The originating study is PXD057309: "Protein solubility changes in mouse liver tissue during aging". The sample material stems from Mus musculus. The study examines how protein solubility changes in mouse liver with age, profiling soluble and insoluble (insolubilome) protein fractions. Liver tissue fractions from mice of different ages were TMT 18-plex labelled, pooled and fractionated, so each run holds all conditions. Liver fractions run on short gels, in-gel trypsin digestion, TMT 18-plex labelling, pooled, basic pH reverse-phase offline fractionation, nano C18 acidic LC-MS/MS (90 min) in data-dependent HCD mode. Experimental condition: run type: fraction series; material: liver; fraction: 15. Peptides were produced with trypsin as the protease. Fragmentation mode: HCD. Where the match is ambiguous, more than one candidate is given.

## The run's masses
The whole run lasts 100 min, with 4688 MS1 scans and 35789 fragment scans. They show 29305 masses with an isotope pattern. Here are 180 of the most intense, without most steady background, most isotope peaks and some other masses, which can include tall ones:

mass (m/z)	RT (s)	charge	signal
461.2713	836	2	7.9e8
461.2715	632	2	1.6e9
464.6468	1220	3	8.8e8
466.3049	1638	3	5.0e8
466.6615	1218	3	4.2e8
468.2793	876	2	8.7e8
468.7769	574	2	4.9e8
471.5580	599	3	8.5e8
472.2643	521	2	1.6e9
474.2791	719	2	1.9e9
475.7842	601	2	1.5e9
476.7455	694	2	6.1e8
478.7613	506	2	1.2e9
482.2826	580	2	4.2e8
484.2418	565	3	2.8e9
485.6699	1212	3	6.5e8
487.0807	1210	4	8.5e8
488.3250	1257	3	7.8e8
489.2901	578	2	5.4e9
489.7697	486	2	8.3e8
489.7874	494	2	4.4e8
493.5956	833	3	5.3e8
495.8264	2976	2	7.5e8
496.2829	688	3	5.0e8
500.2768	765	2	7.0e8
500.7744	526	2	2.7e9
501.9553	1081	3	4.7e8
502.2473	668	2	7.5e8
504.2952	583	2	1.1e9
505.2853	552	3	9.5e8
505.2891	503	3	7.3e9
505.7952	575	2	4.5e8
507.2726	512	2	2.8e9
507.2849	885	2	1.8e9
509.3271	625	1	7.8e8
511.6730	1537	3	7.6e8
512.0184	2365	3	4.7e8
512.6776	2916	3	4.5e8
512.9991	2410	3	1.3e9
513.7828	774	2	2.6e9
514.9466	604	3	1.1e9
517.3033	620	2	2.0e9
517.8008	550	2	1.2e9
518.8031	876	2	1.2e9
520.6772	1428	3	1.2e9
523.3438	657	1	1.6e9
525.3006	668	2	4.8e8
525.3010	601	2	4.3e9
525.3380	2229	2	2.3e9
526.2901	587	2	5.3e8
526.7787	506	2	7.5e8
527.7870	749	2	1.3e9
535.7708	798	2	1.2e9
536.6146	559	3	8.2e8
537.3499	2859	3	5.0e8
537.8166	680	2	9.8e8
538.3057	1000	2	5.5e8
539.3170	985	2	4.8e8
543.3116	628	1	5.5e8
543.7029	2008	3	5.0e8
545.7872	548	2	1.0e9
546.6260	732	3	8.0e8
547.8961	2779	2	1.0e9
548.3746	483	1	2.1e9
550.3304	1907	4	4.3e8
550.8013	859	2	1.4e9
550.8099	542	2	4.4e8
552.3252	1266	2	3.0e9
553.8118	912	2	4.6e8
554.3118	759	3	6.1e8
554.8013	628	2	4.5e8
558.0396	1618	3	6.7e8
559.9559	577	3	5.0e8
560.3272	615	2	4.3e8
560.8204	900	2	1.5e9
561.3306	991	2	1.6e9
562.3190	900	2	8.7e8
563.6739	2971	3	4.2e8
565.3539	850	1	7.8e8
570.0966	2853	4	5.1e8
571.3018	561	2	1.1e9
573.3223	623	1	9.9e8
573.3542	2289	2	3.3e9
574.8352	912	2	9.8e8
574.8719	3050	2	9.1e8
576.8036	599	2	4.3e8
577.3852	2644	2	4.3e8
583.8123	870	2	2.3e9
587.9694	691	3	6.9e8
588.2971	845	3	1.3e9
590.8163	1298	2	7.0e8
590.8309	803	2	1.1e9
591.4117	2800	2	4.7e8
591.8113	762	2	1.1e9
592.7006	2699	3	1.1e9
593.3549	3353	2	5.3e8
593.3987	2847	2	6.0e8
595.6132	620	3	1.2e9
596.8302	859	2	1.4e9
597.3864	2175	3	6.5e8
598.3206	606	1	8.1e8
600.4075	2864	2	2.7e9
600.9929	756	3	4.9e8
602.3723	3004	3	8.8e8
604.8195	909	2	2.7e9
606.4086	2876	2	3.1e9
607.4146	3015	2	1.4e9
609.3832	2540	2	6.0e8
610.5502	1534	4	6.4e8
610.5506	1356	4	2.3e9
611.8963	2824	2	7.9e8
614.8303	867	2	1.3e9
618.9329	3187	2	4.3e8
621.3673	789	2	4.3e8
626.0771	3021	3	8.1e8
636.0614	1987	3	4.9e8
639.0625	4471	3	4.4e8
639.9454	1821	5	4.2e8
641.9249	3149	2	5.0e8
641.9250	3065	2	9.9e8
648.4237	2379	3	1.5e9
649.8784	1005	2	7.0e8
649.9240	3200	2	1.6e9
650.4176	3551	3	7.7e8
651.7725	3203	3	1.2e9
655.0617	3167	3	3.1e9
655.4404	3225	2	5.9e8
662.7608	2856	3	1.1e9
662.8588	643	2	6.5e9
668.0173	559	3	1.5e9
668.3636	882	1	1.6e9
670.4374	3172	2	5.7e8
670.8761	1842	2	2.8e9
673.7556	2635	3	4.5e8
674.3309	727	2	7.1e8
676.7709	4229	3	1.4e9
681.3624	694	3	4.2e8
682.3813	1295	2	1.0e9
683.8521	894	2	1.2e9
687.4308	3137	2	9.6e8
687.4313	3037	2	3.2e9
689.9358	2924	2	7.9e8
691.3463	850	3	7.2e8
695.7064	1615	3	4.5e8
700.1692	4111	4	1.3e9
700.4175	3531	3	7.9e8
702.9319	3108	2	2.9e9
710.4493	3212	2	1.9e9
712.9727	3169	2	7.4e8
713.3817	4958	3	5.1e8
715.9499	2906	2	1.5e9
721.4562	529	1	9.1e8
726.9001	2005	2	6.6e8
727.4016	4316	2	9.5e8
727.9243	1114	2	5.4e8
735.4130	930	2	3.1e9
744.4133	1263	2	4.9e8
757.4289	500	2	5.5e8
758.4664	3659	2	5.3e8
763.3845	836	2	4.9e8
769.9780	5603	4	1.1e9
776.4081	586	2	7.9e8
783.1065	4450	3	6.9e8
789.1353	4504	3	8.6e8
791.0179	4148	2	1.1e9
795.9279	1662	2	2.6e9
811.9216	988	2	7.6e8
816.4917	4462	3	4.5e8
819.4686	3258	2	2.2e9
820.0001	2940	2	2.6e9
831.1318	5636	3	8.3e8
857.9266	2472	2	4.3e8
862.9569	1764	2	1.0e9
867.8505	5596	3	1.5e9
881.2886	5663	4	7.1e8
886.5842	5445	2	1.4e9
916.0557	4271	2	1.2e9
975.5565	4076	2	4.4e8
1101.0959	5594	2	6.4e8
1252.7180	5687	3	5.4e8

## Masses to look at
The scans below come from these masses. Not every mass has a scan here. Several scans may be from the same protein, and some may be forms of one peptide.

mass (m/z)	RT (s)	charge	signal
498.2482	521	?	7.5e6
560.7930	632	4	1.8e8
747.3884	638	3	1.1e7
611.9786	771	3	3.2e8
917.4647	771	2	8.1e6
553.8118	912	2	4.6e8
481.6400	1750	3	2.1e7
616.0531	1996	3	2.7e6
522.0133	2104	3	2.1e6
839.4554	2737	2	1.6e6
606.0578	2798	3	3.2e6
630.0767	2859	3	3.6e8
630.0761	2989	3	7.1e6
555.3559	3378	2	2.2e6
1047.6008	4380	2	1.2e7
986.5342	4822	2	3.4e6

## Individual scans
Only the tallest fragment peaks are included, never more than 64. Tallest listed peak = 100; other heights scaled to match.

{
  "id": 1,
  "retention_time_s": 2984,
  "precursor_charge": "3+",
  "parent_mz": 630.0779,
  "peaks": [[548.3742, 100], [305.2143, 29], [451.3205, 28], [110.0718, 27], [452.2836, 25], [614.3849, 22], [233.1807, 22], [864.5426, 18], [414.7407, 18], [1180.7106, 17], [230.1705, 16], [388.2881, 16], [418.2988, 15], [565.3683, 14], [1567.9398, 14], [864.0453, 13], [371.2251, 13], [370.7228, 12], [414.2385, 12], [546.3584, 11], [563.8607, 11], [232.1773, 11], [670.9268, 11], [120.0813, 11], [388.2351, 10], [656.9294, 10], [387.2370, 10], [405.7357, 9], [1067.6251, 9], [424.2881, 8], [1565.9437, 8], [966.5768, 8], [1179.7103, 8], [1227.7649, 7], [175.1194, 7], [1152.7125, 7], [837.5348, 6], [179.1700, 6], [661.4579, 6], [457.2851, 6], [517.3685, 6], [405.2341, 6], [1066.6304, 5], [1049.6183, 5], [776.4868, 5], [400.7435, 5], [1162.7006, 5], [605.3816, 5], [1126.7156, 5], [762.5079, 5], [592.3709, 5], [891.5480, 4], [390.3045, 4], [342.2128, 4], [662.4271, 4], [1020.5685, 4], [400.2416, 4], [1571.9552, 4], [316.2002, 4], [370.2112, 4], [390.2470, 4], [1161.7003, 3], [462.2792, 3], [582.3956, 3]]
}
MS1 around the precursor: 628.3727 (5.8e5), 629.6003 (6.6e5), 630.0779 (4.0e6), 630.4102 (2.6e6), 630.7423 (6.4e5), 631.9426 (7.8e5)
Ranked matches:
1. (+304.21)-FLK(+304.21)ETIPK(+304.21)	confident, 99%
Fragment assignments:
- 120.08: imm. F
- 305.21: intact tag
- 424.29: a(1)
- 451.32: y(1)
- 452.28: b(1)
- 548.37: y(2)
- 563.86: b(4)²⁺
- 565.37: b(2)
- 605.38: b(5)-H2O²⁺
- 614.38: b(5)²⁺
- 661.46: y(3)
- 662.43: y(6)²⁺
- 670.93: b(6)²⁺
- 762.51: y(4)
- 776.49: internal-LK(+304.21)ET
- 891.55: y(5)
- 1126.72: b(4)
- 1227.76: b(5)

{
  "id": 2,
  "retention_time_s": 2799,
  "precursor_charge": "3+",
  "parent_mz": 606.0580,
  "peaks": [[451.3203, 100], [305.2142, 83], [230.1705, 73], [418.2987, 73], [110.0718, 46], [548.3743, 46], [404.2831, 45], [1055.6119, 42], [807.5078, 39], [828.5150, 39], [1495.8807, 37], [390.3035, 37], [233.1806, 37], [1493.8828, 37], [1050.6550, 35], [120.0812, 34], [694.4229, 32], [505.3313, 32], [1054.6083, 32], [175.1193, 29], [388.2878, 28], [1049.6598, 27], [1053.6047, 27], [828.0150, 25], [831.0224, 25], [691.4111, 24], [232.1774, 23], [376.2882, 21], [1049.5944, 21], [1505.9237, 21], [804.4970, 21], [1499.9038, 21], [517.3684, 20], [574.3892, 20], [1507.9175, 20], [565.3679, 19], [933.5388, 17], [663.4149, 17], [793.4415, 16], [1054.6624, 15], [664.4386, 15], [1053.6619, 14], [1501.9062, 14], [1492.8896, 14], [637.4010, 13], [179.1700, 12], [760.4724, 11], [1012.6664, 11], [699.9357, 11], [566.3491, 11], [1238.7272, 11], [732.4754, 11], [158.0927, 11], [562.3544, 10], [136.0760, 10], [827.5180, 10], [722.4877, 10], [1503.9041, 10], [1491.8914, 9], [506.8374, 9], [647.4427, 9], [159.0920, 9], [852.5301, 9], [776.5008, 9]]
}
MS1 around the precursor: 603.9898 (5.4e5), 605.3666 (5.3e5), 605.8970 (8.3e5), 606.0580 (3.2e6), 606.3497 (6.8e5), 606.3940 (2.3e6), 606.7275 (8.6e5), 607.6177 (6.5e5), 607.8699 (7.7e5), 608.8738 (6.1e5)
Ranked matches:
1. (+304.21)-LSWIEK(+304.21)K(+304.21)	fairly confident, 90%
2. (+304.21)-ISWLEK(+304.21)K(+304.21)	doubtful, 10%
The sequence fits with Ile and with Leu.
Fragment assignments, assuming the first:
- 159.09: imm. W
- 305.21: intact tag
- 390.30: a(1)
- 418.30: b(1)
- 451.32: y(1)
- 505.33: b(2)
- 506.84: y(3)²⁺
- 663.41: a(3)
- 691.41: b(3)
- 699.94: y(6)²⁺
- 776.50: a(4)
- 804.50: b(4)
- 933.54: b(5)
- 1012.67: y(3)

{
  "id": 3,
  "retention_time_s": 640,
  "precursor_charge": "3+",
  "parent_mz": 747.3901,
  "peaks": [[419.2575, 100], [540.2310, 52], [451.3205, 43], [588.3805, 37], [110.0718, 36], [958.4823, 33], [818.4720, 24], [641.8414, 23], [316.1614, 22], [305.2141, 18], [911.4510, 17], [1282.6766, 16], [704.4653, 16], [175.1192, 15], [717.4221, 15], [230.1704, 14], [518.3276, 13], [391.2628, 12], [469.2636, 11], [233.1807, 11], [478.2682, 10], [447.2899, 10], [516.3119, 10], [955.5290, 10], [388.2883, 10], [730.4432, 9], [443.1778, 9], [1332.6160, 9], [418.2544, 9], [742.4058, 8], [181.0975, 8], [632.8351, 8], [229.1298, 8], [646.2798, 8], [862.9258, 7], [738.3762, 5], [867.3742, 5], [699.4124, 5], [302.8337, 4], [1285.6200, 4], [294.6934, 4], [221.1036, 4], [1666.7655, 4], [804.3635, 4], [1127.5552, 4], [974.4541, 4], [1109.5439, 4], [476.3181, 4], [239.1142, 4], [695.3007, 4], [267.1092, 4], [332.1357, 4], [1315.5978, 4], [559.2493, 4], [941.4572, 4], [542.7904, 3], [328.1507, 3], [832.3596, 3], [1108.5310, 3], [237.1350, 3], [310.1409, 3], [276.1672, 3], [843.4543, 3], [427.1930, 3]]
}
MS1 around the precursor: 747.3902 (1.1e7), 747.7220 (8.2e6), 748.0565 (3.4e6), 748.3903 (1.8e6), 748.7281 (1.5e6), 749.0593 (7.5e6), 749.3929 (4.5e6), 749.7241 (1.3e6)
Ranked matches:
1. (+304.21)-NPPETDPTEHTEHK(+304.21)	confident, 99%
Fragment assignments:
- 110.07: imm. H
- 221.10: internal-HT-H2O
- 239.11: internal-HT
- 267.11: internal-EH
- 294.69: y(2)²⁺
- 305.21: intact tag
- 310.14: internal-PET-H2O
- 328.15: internal-PET
- 391.26: a(1)
- 419.26: b(1)
- 443.18: internal-PETD
- 451.32: y(1)
- 469.26: y(5)-H2O²⁺
- 478.27: y(5)²⁺
- 516.31: b(2)
- 540.23: internal-PPETD
- 542.79: y(6)²⁺
- 588.38: y(2)
- 632.84: y(8)-H2O²⁺
- 641.84: y(8)²⁺
- 695.30: internal-PTEHTE
- 699.41: y(3)-H2O
- 717.42: y(3)
- 742.41: b(4)
- 818.47: y(4)
- 843.45: b(5)
- 862.93: y(12)²⁺
- 911.45: y(13)²⁺
- 941.46: b(6)-NH3
- 955.53: y(5)
- 958.48: b(6)
- 1282.68: y(8)
- 1285.62: b(9)

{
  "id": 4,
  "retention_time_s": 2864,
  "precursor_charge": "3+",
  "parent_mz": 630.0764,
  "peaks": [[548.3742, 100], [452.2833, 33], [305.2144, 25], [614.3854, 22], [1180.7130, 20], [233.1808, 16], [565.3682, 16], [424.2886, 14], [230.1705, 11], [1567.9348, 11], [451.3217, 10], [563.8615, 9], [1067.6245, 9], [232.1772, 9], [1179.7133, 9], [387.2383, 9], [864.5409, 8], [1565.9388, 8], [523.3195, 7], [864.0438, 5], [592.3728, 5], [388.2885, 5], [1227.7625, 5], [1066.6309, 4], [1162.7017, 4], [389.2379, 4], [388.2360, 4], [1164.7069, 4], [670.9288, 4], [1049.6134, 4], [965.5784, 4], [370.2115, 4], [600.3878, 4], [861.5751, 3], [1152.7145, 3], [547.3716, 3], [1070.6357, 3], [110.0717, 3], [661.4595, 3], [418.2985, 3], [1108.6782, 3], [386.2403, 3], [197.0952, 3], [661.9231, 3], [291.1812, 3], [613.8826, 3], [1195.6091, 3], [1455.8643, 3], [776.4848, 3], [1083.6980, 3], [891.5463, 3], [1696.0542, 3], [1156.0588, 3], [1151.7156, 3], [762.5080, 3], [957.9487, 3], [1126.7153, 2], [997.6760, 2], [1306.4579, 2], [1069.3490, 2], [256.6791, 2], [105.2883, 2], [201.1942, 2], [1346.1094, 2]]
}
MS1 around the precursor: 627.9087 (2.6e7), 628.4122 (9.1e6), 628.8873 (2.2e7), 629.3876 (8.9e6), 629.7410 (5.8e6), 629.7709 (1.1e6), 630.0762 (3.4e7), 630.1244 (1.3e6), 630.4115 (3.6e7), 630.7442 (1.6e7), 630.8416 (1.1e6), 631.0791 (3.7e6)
Same precursor as scan 1, but 2 min earlier. Shared peaks include that scan's b(5), b(5)²⁺, b(6)²⁺, y(1), y(2), y(3), y(4) and y(5).
Ranked matches:
1. (+304.21)-FLK(+304.21)ETIPK(+304.21)	confident, 99%
Fragment assignments:
- 305.21: intact tag
- 424.29: a(1)
- 451.32: y(1)
- 452.28: b(1)
- 548.37: y(2)
- 563.86: b(4)²⁺
- 565.37: b(2)
- 614.39: b(5)²⁺
- 661.46: y(3)
- 661.92: b(6)-H2O²⁺
- 670.93: b(6)²⁺
- 762.51: y(4)
- 776.48: internal-LK(+304.21)ET
- 891.55: y(5)
- 997.68: b(3)
- 1126.72: b(4)
- 1227.76: b(5)

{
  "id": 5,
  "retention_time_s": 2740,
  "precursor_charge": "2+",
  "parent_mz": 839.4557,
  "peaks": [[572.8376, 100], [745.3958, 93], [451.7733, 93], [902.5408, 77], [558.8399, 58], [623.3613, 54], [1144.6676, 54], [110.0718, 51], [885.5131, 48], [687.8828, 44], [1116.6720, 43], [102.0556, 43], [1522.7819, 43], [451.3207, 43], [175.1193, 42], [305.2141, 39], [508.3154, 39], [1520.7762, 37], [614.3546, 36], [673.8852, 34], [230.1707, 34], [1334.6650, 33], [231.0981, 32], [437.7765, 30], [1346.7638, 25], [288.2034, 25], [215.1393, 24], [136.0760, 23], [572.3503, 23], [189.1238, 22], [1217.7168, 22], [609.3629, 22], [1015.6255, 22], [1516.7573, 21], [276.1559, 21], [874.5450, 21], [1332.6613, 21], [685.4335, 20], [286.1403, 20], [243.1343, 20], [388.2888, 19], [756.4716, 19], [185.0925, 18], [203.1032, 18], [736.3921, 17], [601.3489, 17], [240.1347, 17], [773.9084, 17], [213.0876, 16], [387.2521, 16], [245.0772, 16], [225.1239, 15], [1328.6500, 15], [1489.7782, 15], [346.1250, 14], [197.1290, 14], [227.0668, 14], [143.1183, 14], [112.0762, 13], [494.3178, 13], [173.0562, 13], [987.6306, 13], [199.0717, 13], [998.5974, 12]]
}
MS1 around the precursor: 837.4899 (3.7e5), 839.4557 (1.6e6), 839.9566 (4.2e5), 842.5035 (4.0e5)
Ranked matches:
1. (+304.21)-RQLAELETEDGL	confident, 99%
Fragment assignments:
- 102.06: imm. E
- 189.12: y(2)
- 286.14: y(3)-H2O
- 305.21: intact tag
- 346.13: internal-TED
- 508.32: b(6)²⁺
- 572.35: b(2)-NH3
- 572.84: b(7)²⁺
- 614.35: b(8)-H2O²⁺
- 623.36: b(8)²⁺
- 685.43: b(3)-NH3
- 687.88: b(9)²⁺
- 736.39: b(10)-H2O²⁺
- 745.40: b(10)²⁺
- 756.47: b(4)-NH3
- 773.91: b(11)²⁺
- 874.55: a(5)
- 885.51: b(5)-NH3
- 902.54: b(5)
- 987.63: a(6)
- 998.60: b(6)-NH3
- 1015.63: b(6)
- 1116.67: a(7)
- 1144.67: b(7)
- 1489.78: b(10)

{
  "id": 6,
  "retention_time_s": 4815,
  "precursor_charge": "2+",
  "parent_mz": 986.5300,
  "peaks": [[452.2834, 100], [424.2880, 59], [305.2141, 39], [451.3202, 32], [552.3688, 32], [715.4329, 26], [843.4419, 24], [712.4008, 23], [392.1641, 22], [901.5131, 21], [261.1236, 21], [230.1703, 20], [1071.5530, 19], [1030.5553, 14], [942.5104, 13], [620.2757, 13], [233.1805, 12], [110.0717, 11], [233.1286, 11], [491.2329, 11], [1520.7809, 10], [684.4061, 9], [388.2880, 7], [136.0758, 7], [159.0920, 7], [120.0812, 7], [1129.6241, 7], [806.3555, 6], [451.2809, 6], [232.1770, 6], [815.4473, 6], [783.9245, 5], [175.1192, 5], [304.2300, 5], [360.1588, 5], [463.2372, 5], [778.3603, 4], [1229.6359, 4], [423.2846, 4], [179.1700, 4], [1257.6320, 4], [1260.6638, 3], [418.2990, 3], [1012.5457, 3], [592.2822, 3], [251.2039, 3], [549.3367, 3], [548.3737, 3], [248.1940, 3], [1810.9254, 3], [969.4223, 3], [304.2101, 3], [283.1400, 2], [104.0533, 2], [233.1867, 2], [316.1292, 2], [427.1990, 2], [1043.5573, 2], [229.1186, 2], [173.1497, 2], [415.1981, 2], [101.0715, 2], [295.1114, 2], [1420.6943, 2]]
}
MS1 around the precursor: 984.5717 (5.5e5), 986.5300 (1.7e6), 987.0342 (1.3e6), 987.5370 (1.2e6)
Ranked matches:
1. (+304.21)-FPYMVEWYTK(+304.21)	confident, 99%
Fragment assignments:
- 104.05: imm. M
- 120.08: imm. F
- 136.08: imm. Y
- 159.09: imm. W
- 229.12: internal-VE
- 233.13: internal-PY-CO
- 261.12: internal-PY
- 295.11: internal-YM
- 305.21: intact tag
- 316.13: internal-EW
- 360.16: internal-MVE
- 392.16: internal-PYM
- 415.20: internal-VEW
- 424.29: a(1)
- 451.32: y(1)
- 452.28: b(1)
- 491.23: internal-PYMV
- 549.34: b(2)
- 552.37: y(2)
- 620.28: internal-PYMVE
- 684.41: a(3)
- 712.40: b(3)
- 715.43: y(3)
- 806.36: internal-PYMVEW
- 815.45: a(4)
- 843.44: b(4)
- 901.51: y(4)
- 942.51: b(5)
- 1012.55: y(5)-H2O
- 1030.56: y(5)
- 1043.56: a(6)
- 1071.55: b(6)
- 1129.62: y(6)
- 1229.64: a(7)
- 1257.63: b(7)
- 1260.66: y(7)
- 1420.69: b(8)
- 1520.78: y(9)

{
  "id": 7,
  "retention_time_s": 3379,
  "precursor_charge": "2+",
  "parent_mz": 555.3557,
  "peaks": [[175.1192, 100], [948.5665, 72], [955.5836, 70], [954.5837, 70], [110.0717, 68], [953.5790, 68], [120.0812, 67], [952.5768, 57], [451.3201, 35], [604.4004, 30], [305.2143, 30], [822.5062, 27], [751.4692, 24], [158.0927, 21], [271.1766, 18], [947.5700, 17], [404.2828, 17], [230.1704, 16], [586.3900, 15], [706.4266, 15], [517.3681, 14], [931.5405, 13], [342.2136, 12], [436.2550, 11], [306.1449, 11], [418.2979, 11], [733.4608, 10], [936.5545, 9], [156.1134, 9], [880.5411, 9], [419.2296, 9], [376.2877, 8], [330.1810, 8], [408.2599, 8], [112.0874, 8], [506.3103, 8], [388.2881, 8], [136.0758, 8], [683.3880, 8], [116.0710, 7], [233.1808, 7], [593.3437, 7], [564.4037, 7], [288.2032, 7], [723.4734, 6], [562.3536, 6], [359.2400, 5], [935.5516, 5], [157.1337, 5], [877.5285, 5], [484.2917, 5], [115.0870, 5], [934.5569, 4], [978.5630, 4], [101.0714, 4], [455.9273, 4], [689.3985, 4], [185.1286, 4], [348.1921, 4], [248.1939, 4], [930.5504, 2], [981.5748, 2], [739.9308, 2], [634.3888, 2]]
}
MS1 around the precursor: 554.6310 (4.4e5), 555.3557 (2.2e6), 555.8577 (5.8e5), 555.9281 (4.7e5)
Ranked matches:
1. (+304.21)-VLSFALR	confident, 99%
Fragment assignments:
- 112.09: imm. R-NH3
- 120.08: imm. F
- 158.09: y(1)-NH3
- 175.12: y(1)
- 271.18: y(2)-NH3
- 288.20: y(2)
- 305.21: intact tag
- 306.14: internal-SFA
- 330.18: internal-LSF-H2O
- 342.21: y(3)-NH3
- 348.19: internal-LSF
- 359.24: y(3)
- 376.29: a(1)
- 404.28: b(1)
- 419.23: internal-LSFA
- 506.31: y(4)
- 517.37: b(2)
- 586.39: b(3)-H2O
- 593.34: y(5)
- 604.40: b(3)
- 689.40: y(6)-NH3
- 706.43: y(6)
- 723.47: a(4)
- 733.46: b(4)-H2O
- 751.47: b(4)
- 822.51: b(5)

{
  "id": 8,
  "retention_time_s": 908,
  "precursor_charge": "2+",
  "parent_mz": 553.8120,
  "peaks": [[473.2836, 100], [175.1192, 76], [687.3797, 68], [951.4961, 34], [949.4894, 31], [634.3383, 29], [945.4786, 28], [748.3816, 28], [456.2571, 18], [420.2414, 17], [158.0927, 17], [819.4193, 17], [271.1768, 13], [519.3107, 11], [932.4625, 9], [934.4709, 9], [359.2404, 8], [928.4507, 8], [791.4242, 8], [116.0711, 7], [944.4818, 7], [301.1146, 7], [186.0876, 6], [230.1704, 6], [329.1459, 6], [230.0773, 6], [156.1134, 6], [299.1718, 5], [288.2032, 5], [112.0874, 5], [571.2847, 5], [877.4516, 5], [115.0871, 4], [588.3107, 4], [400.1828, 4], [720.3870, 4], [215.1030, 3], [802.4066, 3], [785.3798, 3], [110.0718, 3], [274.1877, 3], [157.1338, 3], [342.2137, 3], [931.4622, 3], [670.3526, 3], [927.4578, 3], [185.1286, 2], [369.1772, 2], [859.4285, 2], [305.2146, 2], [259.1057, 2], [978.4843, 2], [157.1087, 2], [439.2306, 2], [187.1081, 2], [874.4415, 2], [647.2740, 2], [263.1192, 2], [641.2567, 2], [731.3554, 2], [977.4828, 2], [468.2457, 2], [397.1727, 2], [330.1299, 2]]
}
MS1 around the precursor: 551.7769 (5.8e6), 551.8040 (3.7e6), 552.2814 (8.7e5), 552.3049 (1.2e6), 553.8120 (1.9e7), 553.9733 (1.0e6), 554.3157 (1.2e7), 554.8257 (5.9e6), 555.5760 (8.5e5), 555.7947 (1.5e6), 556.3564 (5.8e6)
Ranked matches:
1. (+304.21)-DVDNALR	confident, 99%
Fragment assignments:
- 112.09: imm. R-NH3
- 157.11: y(1)-H2O
- 157.13: internal-AL-CO
- 158.09: y(1)-NH3
- 175.12: y(1)
- 185.13: internal-AL
- 186.09: internal-NA
- 187.11: internal-VD-CO
- 215.10: internal-VD
- 230.08: internal-DN
- 271.18: y(2)-NH3
- 288.20: y(2)
- 299.17: internal-NAL
- 301.11: internal-DNA
- 305.21: intact tag
- 329.15: internal-VDN
- 342.21: y(3)-NH3
- 359.24: y(3)
- 400.18: internal-VDNA
- 420.24: b(1)
- 456.26: y(4)-NH3
- 473.28: y(4)
- 519.31: b(2)
- 571.28: y(5)-NH3
- 588.31: y(5)
- 634.34: b(3)
- 670.35: y(6)-NH3
- 687.38: y(6)
- 720.39: a(4)
- 731.36: b(4)-NH3
- 748.38: b(4)
- 791.42: a(5)
- 819.42: b(5)

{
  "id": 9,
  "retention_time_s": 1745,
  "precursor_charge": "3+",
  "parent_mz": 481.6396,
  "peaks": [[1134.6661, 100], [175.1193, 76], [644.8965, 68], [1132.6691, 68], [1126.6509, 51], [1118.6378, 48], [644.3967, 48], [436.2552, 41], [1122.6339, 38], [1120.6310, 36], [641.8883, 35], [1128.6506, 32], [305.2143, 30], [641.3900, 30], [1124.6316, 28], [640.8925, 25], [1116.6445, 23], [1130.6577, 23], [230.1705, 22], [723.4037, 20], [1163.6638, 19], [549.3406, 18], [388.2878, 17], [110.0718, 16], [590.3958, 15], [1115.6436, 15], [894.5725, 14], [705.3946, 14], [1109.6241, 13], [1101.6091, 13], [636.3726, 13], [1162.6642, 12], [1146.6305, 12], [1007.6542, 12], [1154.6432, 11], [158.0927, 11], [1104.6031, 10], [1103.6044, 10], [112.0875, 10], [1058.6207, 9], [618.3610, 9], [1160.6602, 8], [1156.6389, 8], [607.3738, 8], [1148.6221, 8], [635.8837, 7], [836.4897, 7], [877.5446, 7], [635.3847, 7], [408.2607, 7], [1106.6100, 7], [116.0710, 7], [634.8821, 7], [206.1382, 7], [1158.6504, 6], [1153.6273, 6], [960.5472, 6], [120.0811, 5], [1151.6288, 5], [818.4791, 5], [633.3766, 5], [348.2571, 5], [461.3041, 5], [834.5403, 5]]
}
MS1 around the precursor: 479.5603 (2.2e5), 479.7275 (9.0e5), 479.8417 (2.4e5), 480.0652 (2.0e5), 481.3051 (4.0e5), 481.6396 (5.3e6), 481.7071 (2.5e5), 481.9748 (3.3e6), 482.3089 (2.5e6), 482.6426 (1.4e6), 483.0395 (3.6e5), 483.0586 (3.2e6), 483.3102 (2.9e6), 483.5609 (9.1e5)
Ranked matches:
1. (+304.21)-MISSLK(+304.21)R	confident, 99%
Fragment assignments:
- 112.09: imm. R-NH3
- 158.09: y(1)-NH3
- 175.12: y(1)
- 305.21: intact tag
- 408.26: a(1)
- 436.26: b(1)
- 549.34: b(2)
- 590.40: y(2)-NH3
- 618.36: b(3)-H2O
- 636.37: b(3)
- 705.39: b(4)-H2O
- 723.40: b(4)
- 818.48: b(5)-H2O
- 836.49: b(5)
- 877.54: y(5)-NH3
- 894.57: y(5)
- 1007.65: y(6)

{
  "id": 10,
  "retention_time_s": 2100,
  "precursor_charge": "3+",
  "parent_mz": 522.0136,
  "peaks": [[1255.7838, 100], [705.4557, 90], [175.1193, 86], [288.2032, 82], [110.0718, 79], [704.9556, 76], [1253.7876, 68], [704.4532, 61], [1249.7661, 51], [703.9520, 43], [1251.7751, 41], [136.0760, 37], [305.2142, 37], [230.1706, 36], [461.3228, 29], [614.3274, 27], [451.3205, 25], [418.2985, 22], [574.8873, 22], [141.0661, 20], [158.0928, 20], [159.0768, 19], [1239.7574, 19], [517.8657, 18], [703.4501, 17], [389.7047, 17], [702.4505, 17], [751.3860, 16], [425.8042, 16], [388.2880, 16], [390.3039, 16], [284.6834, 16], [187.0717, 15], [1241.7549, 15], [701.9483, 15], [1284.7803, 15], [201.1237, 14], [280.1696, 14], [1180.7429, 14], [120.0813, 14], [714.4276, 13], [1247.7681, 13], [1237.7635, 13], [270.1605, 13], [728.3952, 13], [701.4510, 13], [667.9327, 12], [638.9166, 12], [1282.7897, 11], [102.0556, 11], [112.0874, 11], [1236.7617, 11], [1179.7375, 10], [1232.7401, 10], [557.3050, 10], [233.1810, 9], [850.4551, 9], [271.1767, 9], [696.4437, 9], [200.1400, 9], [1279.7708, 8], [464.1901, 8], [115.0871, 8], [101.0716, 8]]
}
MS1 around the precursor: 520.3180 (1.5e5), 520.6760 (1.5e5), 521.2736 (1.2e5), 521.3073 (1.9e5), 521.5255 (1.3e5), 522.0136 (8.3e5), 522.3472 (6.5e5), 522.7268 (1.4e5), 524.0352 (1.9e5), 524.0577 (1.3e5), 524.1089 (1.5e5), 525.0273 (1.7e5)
Ranked matches:
1. (+304.21)-IK(+304.21)ALNQIR	confident, 99%
Fragment assignments:
- 101.07: imm. Q
- 112.09: imm. R-NH3
- 158.09: y(1)-NH3
- 175.12: y(1)
- 271.18: y(2)-NH3
- 288.20: y(2)
- 305.21: intact tag
- 390.30: a(1)
- 418.30: b(1)
- 425.80: b(2)²⁺
- 461.32: b(3)²⁺
- 517.87: b(4)²⁺
- 574.89: b(5)²⁺
- 638.92: b(6)²⁺
- 714.43: y(6)

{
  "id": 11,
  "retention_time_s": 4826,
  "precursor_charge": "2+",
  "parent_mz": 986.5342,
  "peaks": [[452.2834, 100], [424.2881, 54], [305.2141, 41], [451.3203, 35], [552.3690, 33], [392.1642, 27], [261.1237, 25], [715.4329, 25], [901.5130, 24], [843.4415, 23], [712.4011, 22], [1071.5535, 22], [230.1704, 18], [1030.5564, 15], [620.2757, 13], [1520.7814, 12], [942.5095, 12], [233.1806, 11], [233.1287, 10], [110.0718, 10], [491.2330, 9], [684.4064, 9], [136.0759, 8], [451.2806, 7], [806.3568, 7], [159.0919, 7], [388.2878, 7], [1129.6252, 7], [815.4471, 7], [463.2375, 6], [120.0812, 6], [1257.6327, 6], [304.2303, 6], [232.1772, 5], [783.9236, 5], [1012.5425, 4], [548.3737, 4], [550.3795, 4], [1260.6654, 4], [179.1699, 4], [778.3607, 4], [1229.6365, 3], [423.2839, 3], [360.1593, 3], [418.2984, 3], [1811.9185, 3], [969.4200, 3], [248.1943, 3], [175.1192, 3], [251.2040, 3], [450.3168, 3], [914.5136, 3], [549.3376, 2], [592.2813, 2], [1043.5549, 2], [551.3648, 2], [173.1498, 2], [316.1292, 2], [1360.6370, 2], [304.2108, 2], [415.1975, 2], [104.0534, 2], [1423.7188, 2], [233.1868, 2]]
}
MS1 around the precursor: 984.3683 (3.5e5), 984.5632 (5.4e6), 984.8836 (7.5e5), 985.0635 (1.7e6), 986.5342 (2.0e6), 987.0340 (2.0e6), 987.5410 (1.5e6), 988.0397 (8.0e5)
The same precursor as scan 6 and at about the same time. Shared peaks include that scan's y(1), y(2), y(3), y(4), y(5), y(6), y(7) and y(9).
Ranked matches:
1. (+304.21)-FPYMVEWYTK(+304.21)	confident, 99%
Fragment assignments:
- 104.05: imm. M
- 120.08: imm. F
- 136.08: imm. Y
- 159.09: imm. W
- 233.13: internal-PY-CO
- 261.12: internal-PY
- 305.21: intact tag
- 316.13: internal-EW
- 360.16: internal-MVE
- 392.16: internal-PYM
- 415.20: internal-VEW
- 424.29: a(1)
- 451.32: y(1)
- 452.28: b(1)
- 491.23: internal-PYMV
- 549.34: b(2)
- 552.37: y(2)
- 620.28: internal-PYMVE
- 684.41: a(3)
- 712.40: b(3)
- 715.43: y(3)
- 806.36: internal-PYMVEW
- 815.45: a(4)
- 843.44: b(4)
- 901.51: y(4)
- 914.51: a(5)
- 942.51: b(5)
- 1012.54: y(5)-H2O
- 1030.56: y(5)
- 1043.55: a(6)
- 1071.55: b(6)
- 1129.63: y(6)
- 1229.64: a(7)
- 1257.63: b(7)
- 1260.67: y(7)
- 1423.72: y(8)
- 1520.78: y(9)

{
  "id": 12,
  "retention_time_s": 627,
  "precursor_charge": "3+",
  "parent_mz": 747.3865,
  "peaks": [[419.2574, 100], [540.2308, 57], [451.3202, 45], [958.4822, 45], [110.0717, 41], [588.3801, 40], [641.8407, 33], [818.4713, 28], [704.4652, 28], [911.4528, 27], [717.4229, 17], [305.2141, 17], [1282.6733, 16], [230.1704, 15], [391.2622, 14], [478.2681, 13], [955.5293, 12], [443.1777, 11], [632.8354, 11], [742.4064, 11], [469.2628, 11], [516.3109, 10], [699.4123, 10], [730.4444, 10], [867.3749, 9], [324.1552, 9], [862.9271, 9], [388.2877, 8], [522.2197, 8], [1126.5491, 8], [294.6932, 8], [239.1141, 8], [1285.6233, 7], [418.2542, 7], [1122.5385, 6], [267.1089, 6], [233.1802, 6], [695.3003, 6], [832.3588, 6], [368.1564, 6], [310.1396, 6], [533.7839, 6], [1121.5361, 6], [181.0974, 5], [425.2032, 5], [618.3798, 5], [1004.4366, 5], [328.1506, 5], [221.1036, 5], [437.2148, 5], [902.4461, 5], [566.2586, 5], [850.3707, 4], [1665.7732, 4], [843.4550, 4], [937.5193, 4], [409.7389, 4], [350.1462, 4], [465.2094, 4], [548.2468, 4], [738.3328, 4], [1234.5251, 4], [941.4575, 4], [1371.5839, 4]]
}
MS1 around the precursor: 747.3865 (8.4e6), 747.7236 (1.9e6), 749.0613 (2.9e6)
Same precursor as scan 3 and at about the same time. The peaks in common include that scan's y(3), y(4), y(5), y(5)²⁺, y(8), y(8)²⁺, y(12)²⁺ and y(13)²⁺.
Ranked matches:
1. (+304.21)-NPPETDPTEHTEHK(+304.21)	confident, 99%
Fragment assignments:
- 110.07: imm. H
- 221.10: internal-HT-H2O
- 239.11: internal-HT
- 267.11: internal-EH
- 294.69: y(2)²⁺
- 305.21: intact tag
- 310.14: internal-PET-H2O
- 324.16: internal-PPE
- 328.15: internal-PET
- 350.15: internal-TEH-H2O
- 368.16: internal-TEH
- 391.26: a(1)
- 409.74: y(4)²⁺
- 419.26: b(1)
- 425.20: internal-PPET
- 443.18: internal-PETD
- 451.32: y(1)
- 465.21: internal-PTEH
- 469.26: y(5)-H2O²⁺
- 478.27: y(5)²⁺
- 516.31: b(2)
- 533.78: y(6)-H2O²⁺
- 540.23: internal-PPETD
- 566.26: internal-PTEHT
- 588.38: y(2)
- 632.84: y(8)-H2O²⁺
- 641.84: y(8)²⁺
- 695.30: internal-PTEHTE
- 699.41: y(3)-H2O
- 717.42: y(3)
- 742.41: b(4)
- 818.47: y(4)
- 843.46: b(5)
- 862.93: y(12)²⁺
- 902.45: y(13)-H2O²⁺
- 911.45: y(13)²⁺
- 937.52: y(5)-H2O
- 941.46: b(6)-NH3
- 955.53: y(5)
- 958.48: b(6)
- 1282.67: y(8)
- 1285.62: b(9)

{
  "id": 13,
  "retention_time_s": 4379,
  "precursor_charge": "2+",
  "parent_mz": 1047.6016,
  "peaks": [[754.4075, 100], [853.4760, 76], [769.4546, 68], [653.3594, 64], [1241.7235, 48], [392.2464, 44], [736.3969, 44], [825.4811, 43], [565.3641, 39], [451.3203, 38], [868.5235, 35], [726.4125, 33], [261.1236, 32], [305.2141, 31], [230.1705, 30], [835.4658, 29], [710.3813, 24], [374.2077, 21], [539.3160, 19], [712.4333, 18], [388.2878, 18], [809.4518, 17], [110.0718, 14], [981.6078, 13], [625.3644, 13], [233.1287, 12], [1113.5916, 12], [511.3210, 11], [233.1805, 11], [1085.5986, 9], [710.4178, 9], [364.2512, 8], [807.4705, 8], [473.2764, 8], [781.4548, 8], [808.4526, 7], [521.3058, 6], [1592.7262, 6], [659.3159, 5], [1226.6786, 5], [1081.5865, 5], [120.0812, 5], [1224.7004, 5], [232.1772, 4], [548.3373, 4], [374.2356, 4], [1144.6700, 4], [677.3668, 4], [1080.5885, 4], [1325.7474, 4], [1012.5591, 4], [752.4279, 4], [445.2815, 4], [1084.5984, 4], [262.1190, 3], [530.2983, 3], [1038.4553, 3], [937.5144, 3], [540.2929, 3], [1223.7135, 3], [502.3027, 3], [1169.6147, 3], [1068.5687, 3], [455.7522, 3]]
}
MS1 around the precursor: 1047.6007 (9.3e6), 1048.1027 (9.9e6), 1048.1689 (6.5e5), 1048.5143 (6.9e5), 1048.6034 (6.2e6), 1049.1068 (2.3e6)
Ranked matches:
1. (+304.21)-SFNTVPYIVGFNK(+304.21)	confident, 99%
Fragment assignments:
- 120.08: imm. F
- 233.13: internal-PY-CO
- 261.12: internal-PY
- 262.12: internal-FN
- 305.21: intact tag
- 364.25: a(1)
- 374.21: internal-PYI
- 392.25: b(1)
- 451.32: y(1)
- 473.28: internal-VPYI
- 511.32: a(2)
- 521.31: b(2)-H2O
- 530.30: internal-PYIVG
- 539.32: b(2)
- 548.34: y(2)-NH3
- 565.36: y(2)
- 625.36: a(3)
- 653.36: b(3)
- 677.37: internal-PYIVGF
- 712.43: y(3)
- 726.41: a(4)
- 736.40: b(4)-H2O
- 752.43: y(4)-NH3
- 754.41: b(4)
- 769.45: y(4)
- 825.48: a(5)
- 835.47: b(5)-H2O
- 853.48: b(5)
- 868.52: y(5)
- 981.61: y(6)
- 1085.60: a(7)
- 1113.59: b(7)
- 1144.67: y(7)
- 1224.70: y(8)-NH3
- 1226.68: b(8)
- 1241.72: y(8)
- 1325.75: b(9)

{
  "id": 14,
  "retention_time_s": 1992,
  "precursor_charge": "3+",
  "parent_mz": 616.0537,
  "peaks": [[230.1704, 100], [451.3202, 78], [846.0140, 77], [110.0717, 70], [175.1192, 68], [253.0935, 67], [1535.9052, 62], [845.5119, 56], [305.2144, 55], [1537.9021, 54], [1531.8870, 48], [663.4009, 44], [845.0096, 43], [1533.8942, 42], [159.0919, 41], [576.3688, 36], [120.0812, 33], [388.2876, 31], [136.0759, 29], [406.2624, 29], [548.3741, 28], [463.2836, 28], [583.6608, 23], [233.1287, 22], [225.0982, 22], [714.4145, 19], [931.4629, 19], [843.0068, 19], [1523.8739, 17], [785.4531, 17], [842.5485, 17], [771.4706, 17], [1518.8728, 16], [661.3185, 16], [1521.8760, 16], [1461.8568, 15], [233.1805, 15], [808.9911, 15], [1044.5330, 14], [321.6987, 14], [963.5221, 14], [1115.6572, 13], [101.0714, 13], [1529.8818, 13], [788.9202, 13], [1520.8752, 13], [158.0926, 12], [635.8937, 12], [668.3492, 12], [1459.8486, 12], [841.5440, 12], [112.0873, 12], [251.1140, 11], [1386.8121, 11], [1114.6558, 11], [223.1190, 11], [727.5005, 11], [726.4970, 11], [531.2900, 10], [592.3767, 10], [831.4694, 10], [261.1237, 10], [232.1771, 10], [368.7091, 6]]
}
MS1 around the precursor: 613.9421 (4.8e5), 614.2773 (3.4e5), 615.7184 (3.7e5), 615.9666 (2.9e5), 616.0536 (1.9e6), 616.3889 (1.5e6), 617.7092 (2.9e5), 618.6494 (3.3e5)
Ranked matches:
1. (+304.21)-TGISWNK(+304.21)K(+304.21)	confident, 99%
Fragment assignments:
- 159.09: imm. W
- 305.21: intact tag
- 406.26: b(1)
- 451.32: y(1)
- 463.28: b(2)
- 548.37: a(3)
- 576.37: b(3)
- 592.38: y(4)²⁺
- 635.89: y(5)²⁺
- 663.40: b(4)
- 831.47: b(5)-H2O
- 963.52: b(6)

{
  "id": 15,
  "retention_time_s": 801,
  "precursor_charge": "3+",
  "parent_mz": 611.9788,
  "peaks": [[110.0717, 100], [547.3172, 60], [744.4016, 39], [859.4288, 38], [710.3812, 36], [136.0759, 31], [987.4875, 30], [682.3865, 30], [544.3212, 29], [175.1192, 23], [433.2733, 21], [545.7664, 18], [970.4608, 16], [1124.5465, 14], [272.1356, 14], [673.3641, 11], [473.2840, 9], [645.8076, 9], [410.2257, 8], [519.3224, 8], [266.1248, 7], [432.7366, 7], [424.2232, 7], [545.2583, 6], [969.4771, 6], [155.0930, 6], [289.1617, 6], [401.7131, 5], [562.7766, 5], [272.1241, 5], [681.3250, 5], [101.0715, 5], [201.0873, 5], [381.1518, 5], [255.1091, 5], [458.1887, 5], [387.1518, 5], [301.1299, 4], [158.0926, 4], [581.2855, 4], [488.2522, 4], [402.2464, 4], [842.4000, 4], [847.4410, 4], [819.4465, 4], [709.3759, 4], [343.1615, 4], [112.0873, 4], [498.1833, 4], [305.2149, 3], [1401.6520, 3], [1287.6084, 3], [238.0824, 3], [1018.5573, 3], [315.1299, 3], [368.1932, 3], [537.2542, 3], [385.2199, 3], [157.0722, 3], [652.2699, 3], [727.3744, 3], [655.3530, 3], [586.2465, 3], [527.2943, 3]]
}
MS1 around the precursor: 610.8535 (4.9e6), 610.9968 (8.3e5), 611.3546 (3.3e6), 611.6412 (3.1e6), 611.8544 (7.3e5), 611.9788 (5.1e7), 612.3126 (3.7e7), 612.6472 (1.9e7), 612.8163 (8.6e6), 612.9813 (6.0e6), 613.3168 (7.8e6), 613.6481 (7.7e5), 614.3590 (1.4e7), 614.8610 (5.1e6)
Ranked matches:
1. (+304.21)-QNYHQDAEAAINR	confident, 99%
Fragment assignments:
- 101.07: imm. Q
- 110.07: imm. H
- 112.09: imm. R-NH3
- 136.08: imm. Y
- 158.09: y(1)-NH3
- 175.12: y(1)
- 201.09: internal-AE
- 266.12: internal-HQ
- 272.12: internal-AEA
- 272.14: y(2)-NH3
- 289.16: y(2)
- 301.13: internal-YH
- 305.21: intact tag
- 315.13: internal-QDA
- 343.16: internal-AEAA
- 381.15: internal-HQD
- 385.22: y(3)-NH3
- 387.15: internal-DAEA
- 402.25: y(3)
- 424.22: b(4)²⁺
- 433.27: b(1)
- 473.28: y(4)
- 488.25: b(5)²⁺
- 519.32: a(2)
- 527.29: y(5)-NH3
- 537.25: b(6)-NH3²⁺
- 544.32: y(5)
- 545.77: b(6)²⁺
- 547.32: b(2)
- 562.78: y(10)²⁺
- 581.29: b(7)²⁺
- 645.81: b(8)²⁺
- 655.35: y(6)-H2O
- 673.36: y(6)
- 681.33: b(9)²⁺
- 682.39: a(3)
- 710.38: b(3)
- 727.37: y(7)-NH3
- 744.40: y(7)
- 819.45: a(4)
- 842.40: y(8)-NH3
- 847.44: b(4)
- 859.43: y(8)
- 969.48: y(9)-H2O
- 970.46: y(9)-NH3
- 987.49: y(9)
- 1124.55: y(10)
- 1287.61: y(11)
- 1401.65: y(12)

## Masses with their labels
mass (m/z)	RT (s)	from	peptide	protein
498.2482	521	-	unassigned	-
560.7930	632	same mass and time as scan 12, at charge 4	(+304.21)-NPPETDPTEHTEHK(+304.21)	Ces1c
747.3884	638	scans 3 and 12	(+304.21)-NPPETDPTEHTEHK(+304.21)	Ces1c
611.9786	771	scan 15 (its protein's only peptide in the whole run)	(+304.21)-QNYHQDAEAAINR	Fth1 (rests on one peptide)
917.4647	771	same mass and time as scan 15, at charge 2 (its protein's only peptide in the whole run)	(+304.21)-QNYHQDAEAAINR	Fth1 (rests on one peptide)
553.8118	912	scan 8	(+304.21)-DVDNALR	Tln1
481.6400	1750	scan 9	(+304.21)-MISSLK(+304.21)R	Rmdn2
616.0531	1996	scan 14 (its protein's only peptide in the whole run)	(+304.21)-TGISWNK(+304.21)K(+304.21)	Usp40 (rests on one peptide)
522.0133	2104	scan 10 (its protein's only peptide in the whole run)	(+304.21)-IK(+304.21)ALNQIR	Scly (rests on one peptide)
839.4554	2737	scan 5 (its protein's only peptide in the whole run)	(+304.21)-RQLAELETEDGL	Mtmr9 (rests on one peptide)
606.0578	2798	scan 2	(+304.21)-LSWIEK(+304.21)K(+304.21)	Rmdn2 (or a close relative)
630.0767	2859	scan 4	(+304.21)-FLK(+304.21)ETIPK(+304.21)	Rmdn2
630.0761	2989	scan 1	(+304.21)-FLK(+304.21)ETIPK(+304.21)	Rmdn2
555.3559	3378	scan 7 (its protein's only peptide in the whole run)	(+304.21)-VLSFALR	Brat1 (rests on one peptide)
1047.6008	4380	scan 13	(+304.21)-SFNTVPYIVGFNK(+304.21)	Ces1c
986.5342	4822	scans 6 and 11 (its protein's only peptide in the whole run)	(+304.21)-FPYMVEWYTK(+304.21)	Nt5c3a (rests on one peptide)

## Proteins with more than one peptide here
- Scans 1, 2, 4 and 9: 3 peptides of Regulator of microtubule dynamics protein 2 (Rmdn2, Q8BSE0). These scans cover residues 95-102, 319-325 and 404-410 of its 410 residues. 1 of the peptides could also come from a close relative.
- Scans 3, 12 and 13: 2 peptides of Carboxylesterase 1C (Ces1c, P23953). These scans cover residues 328-340 and 541-554 of its 554 residues.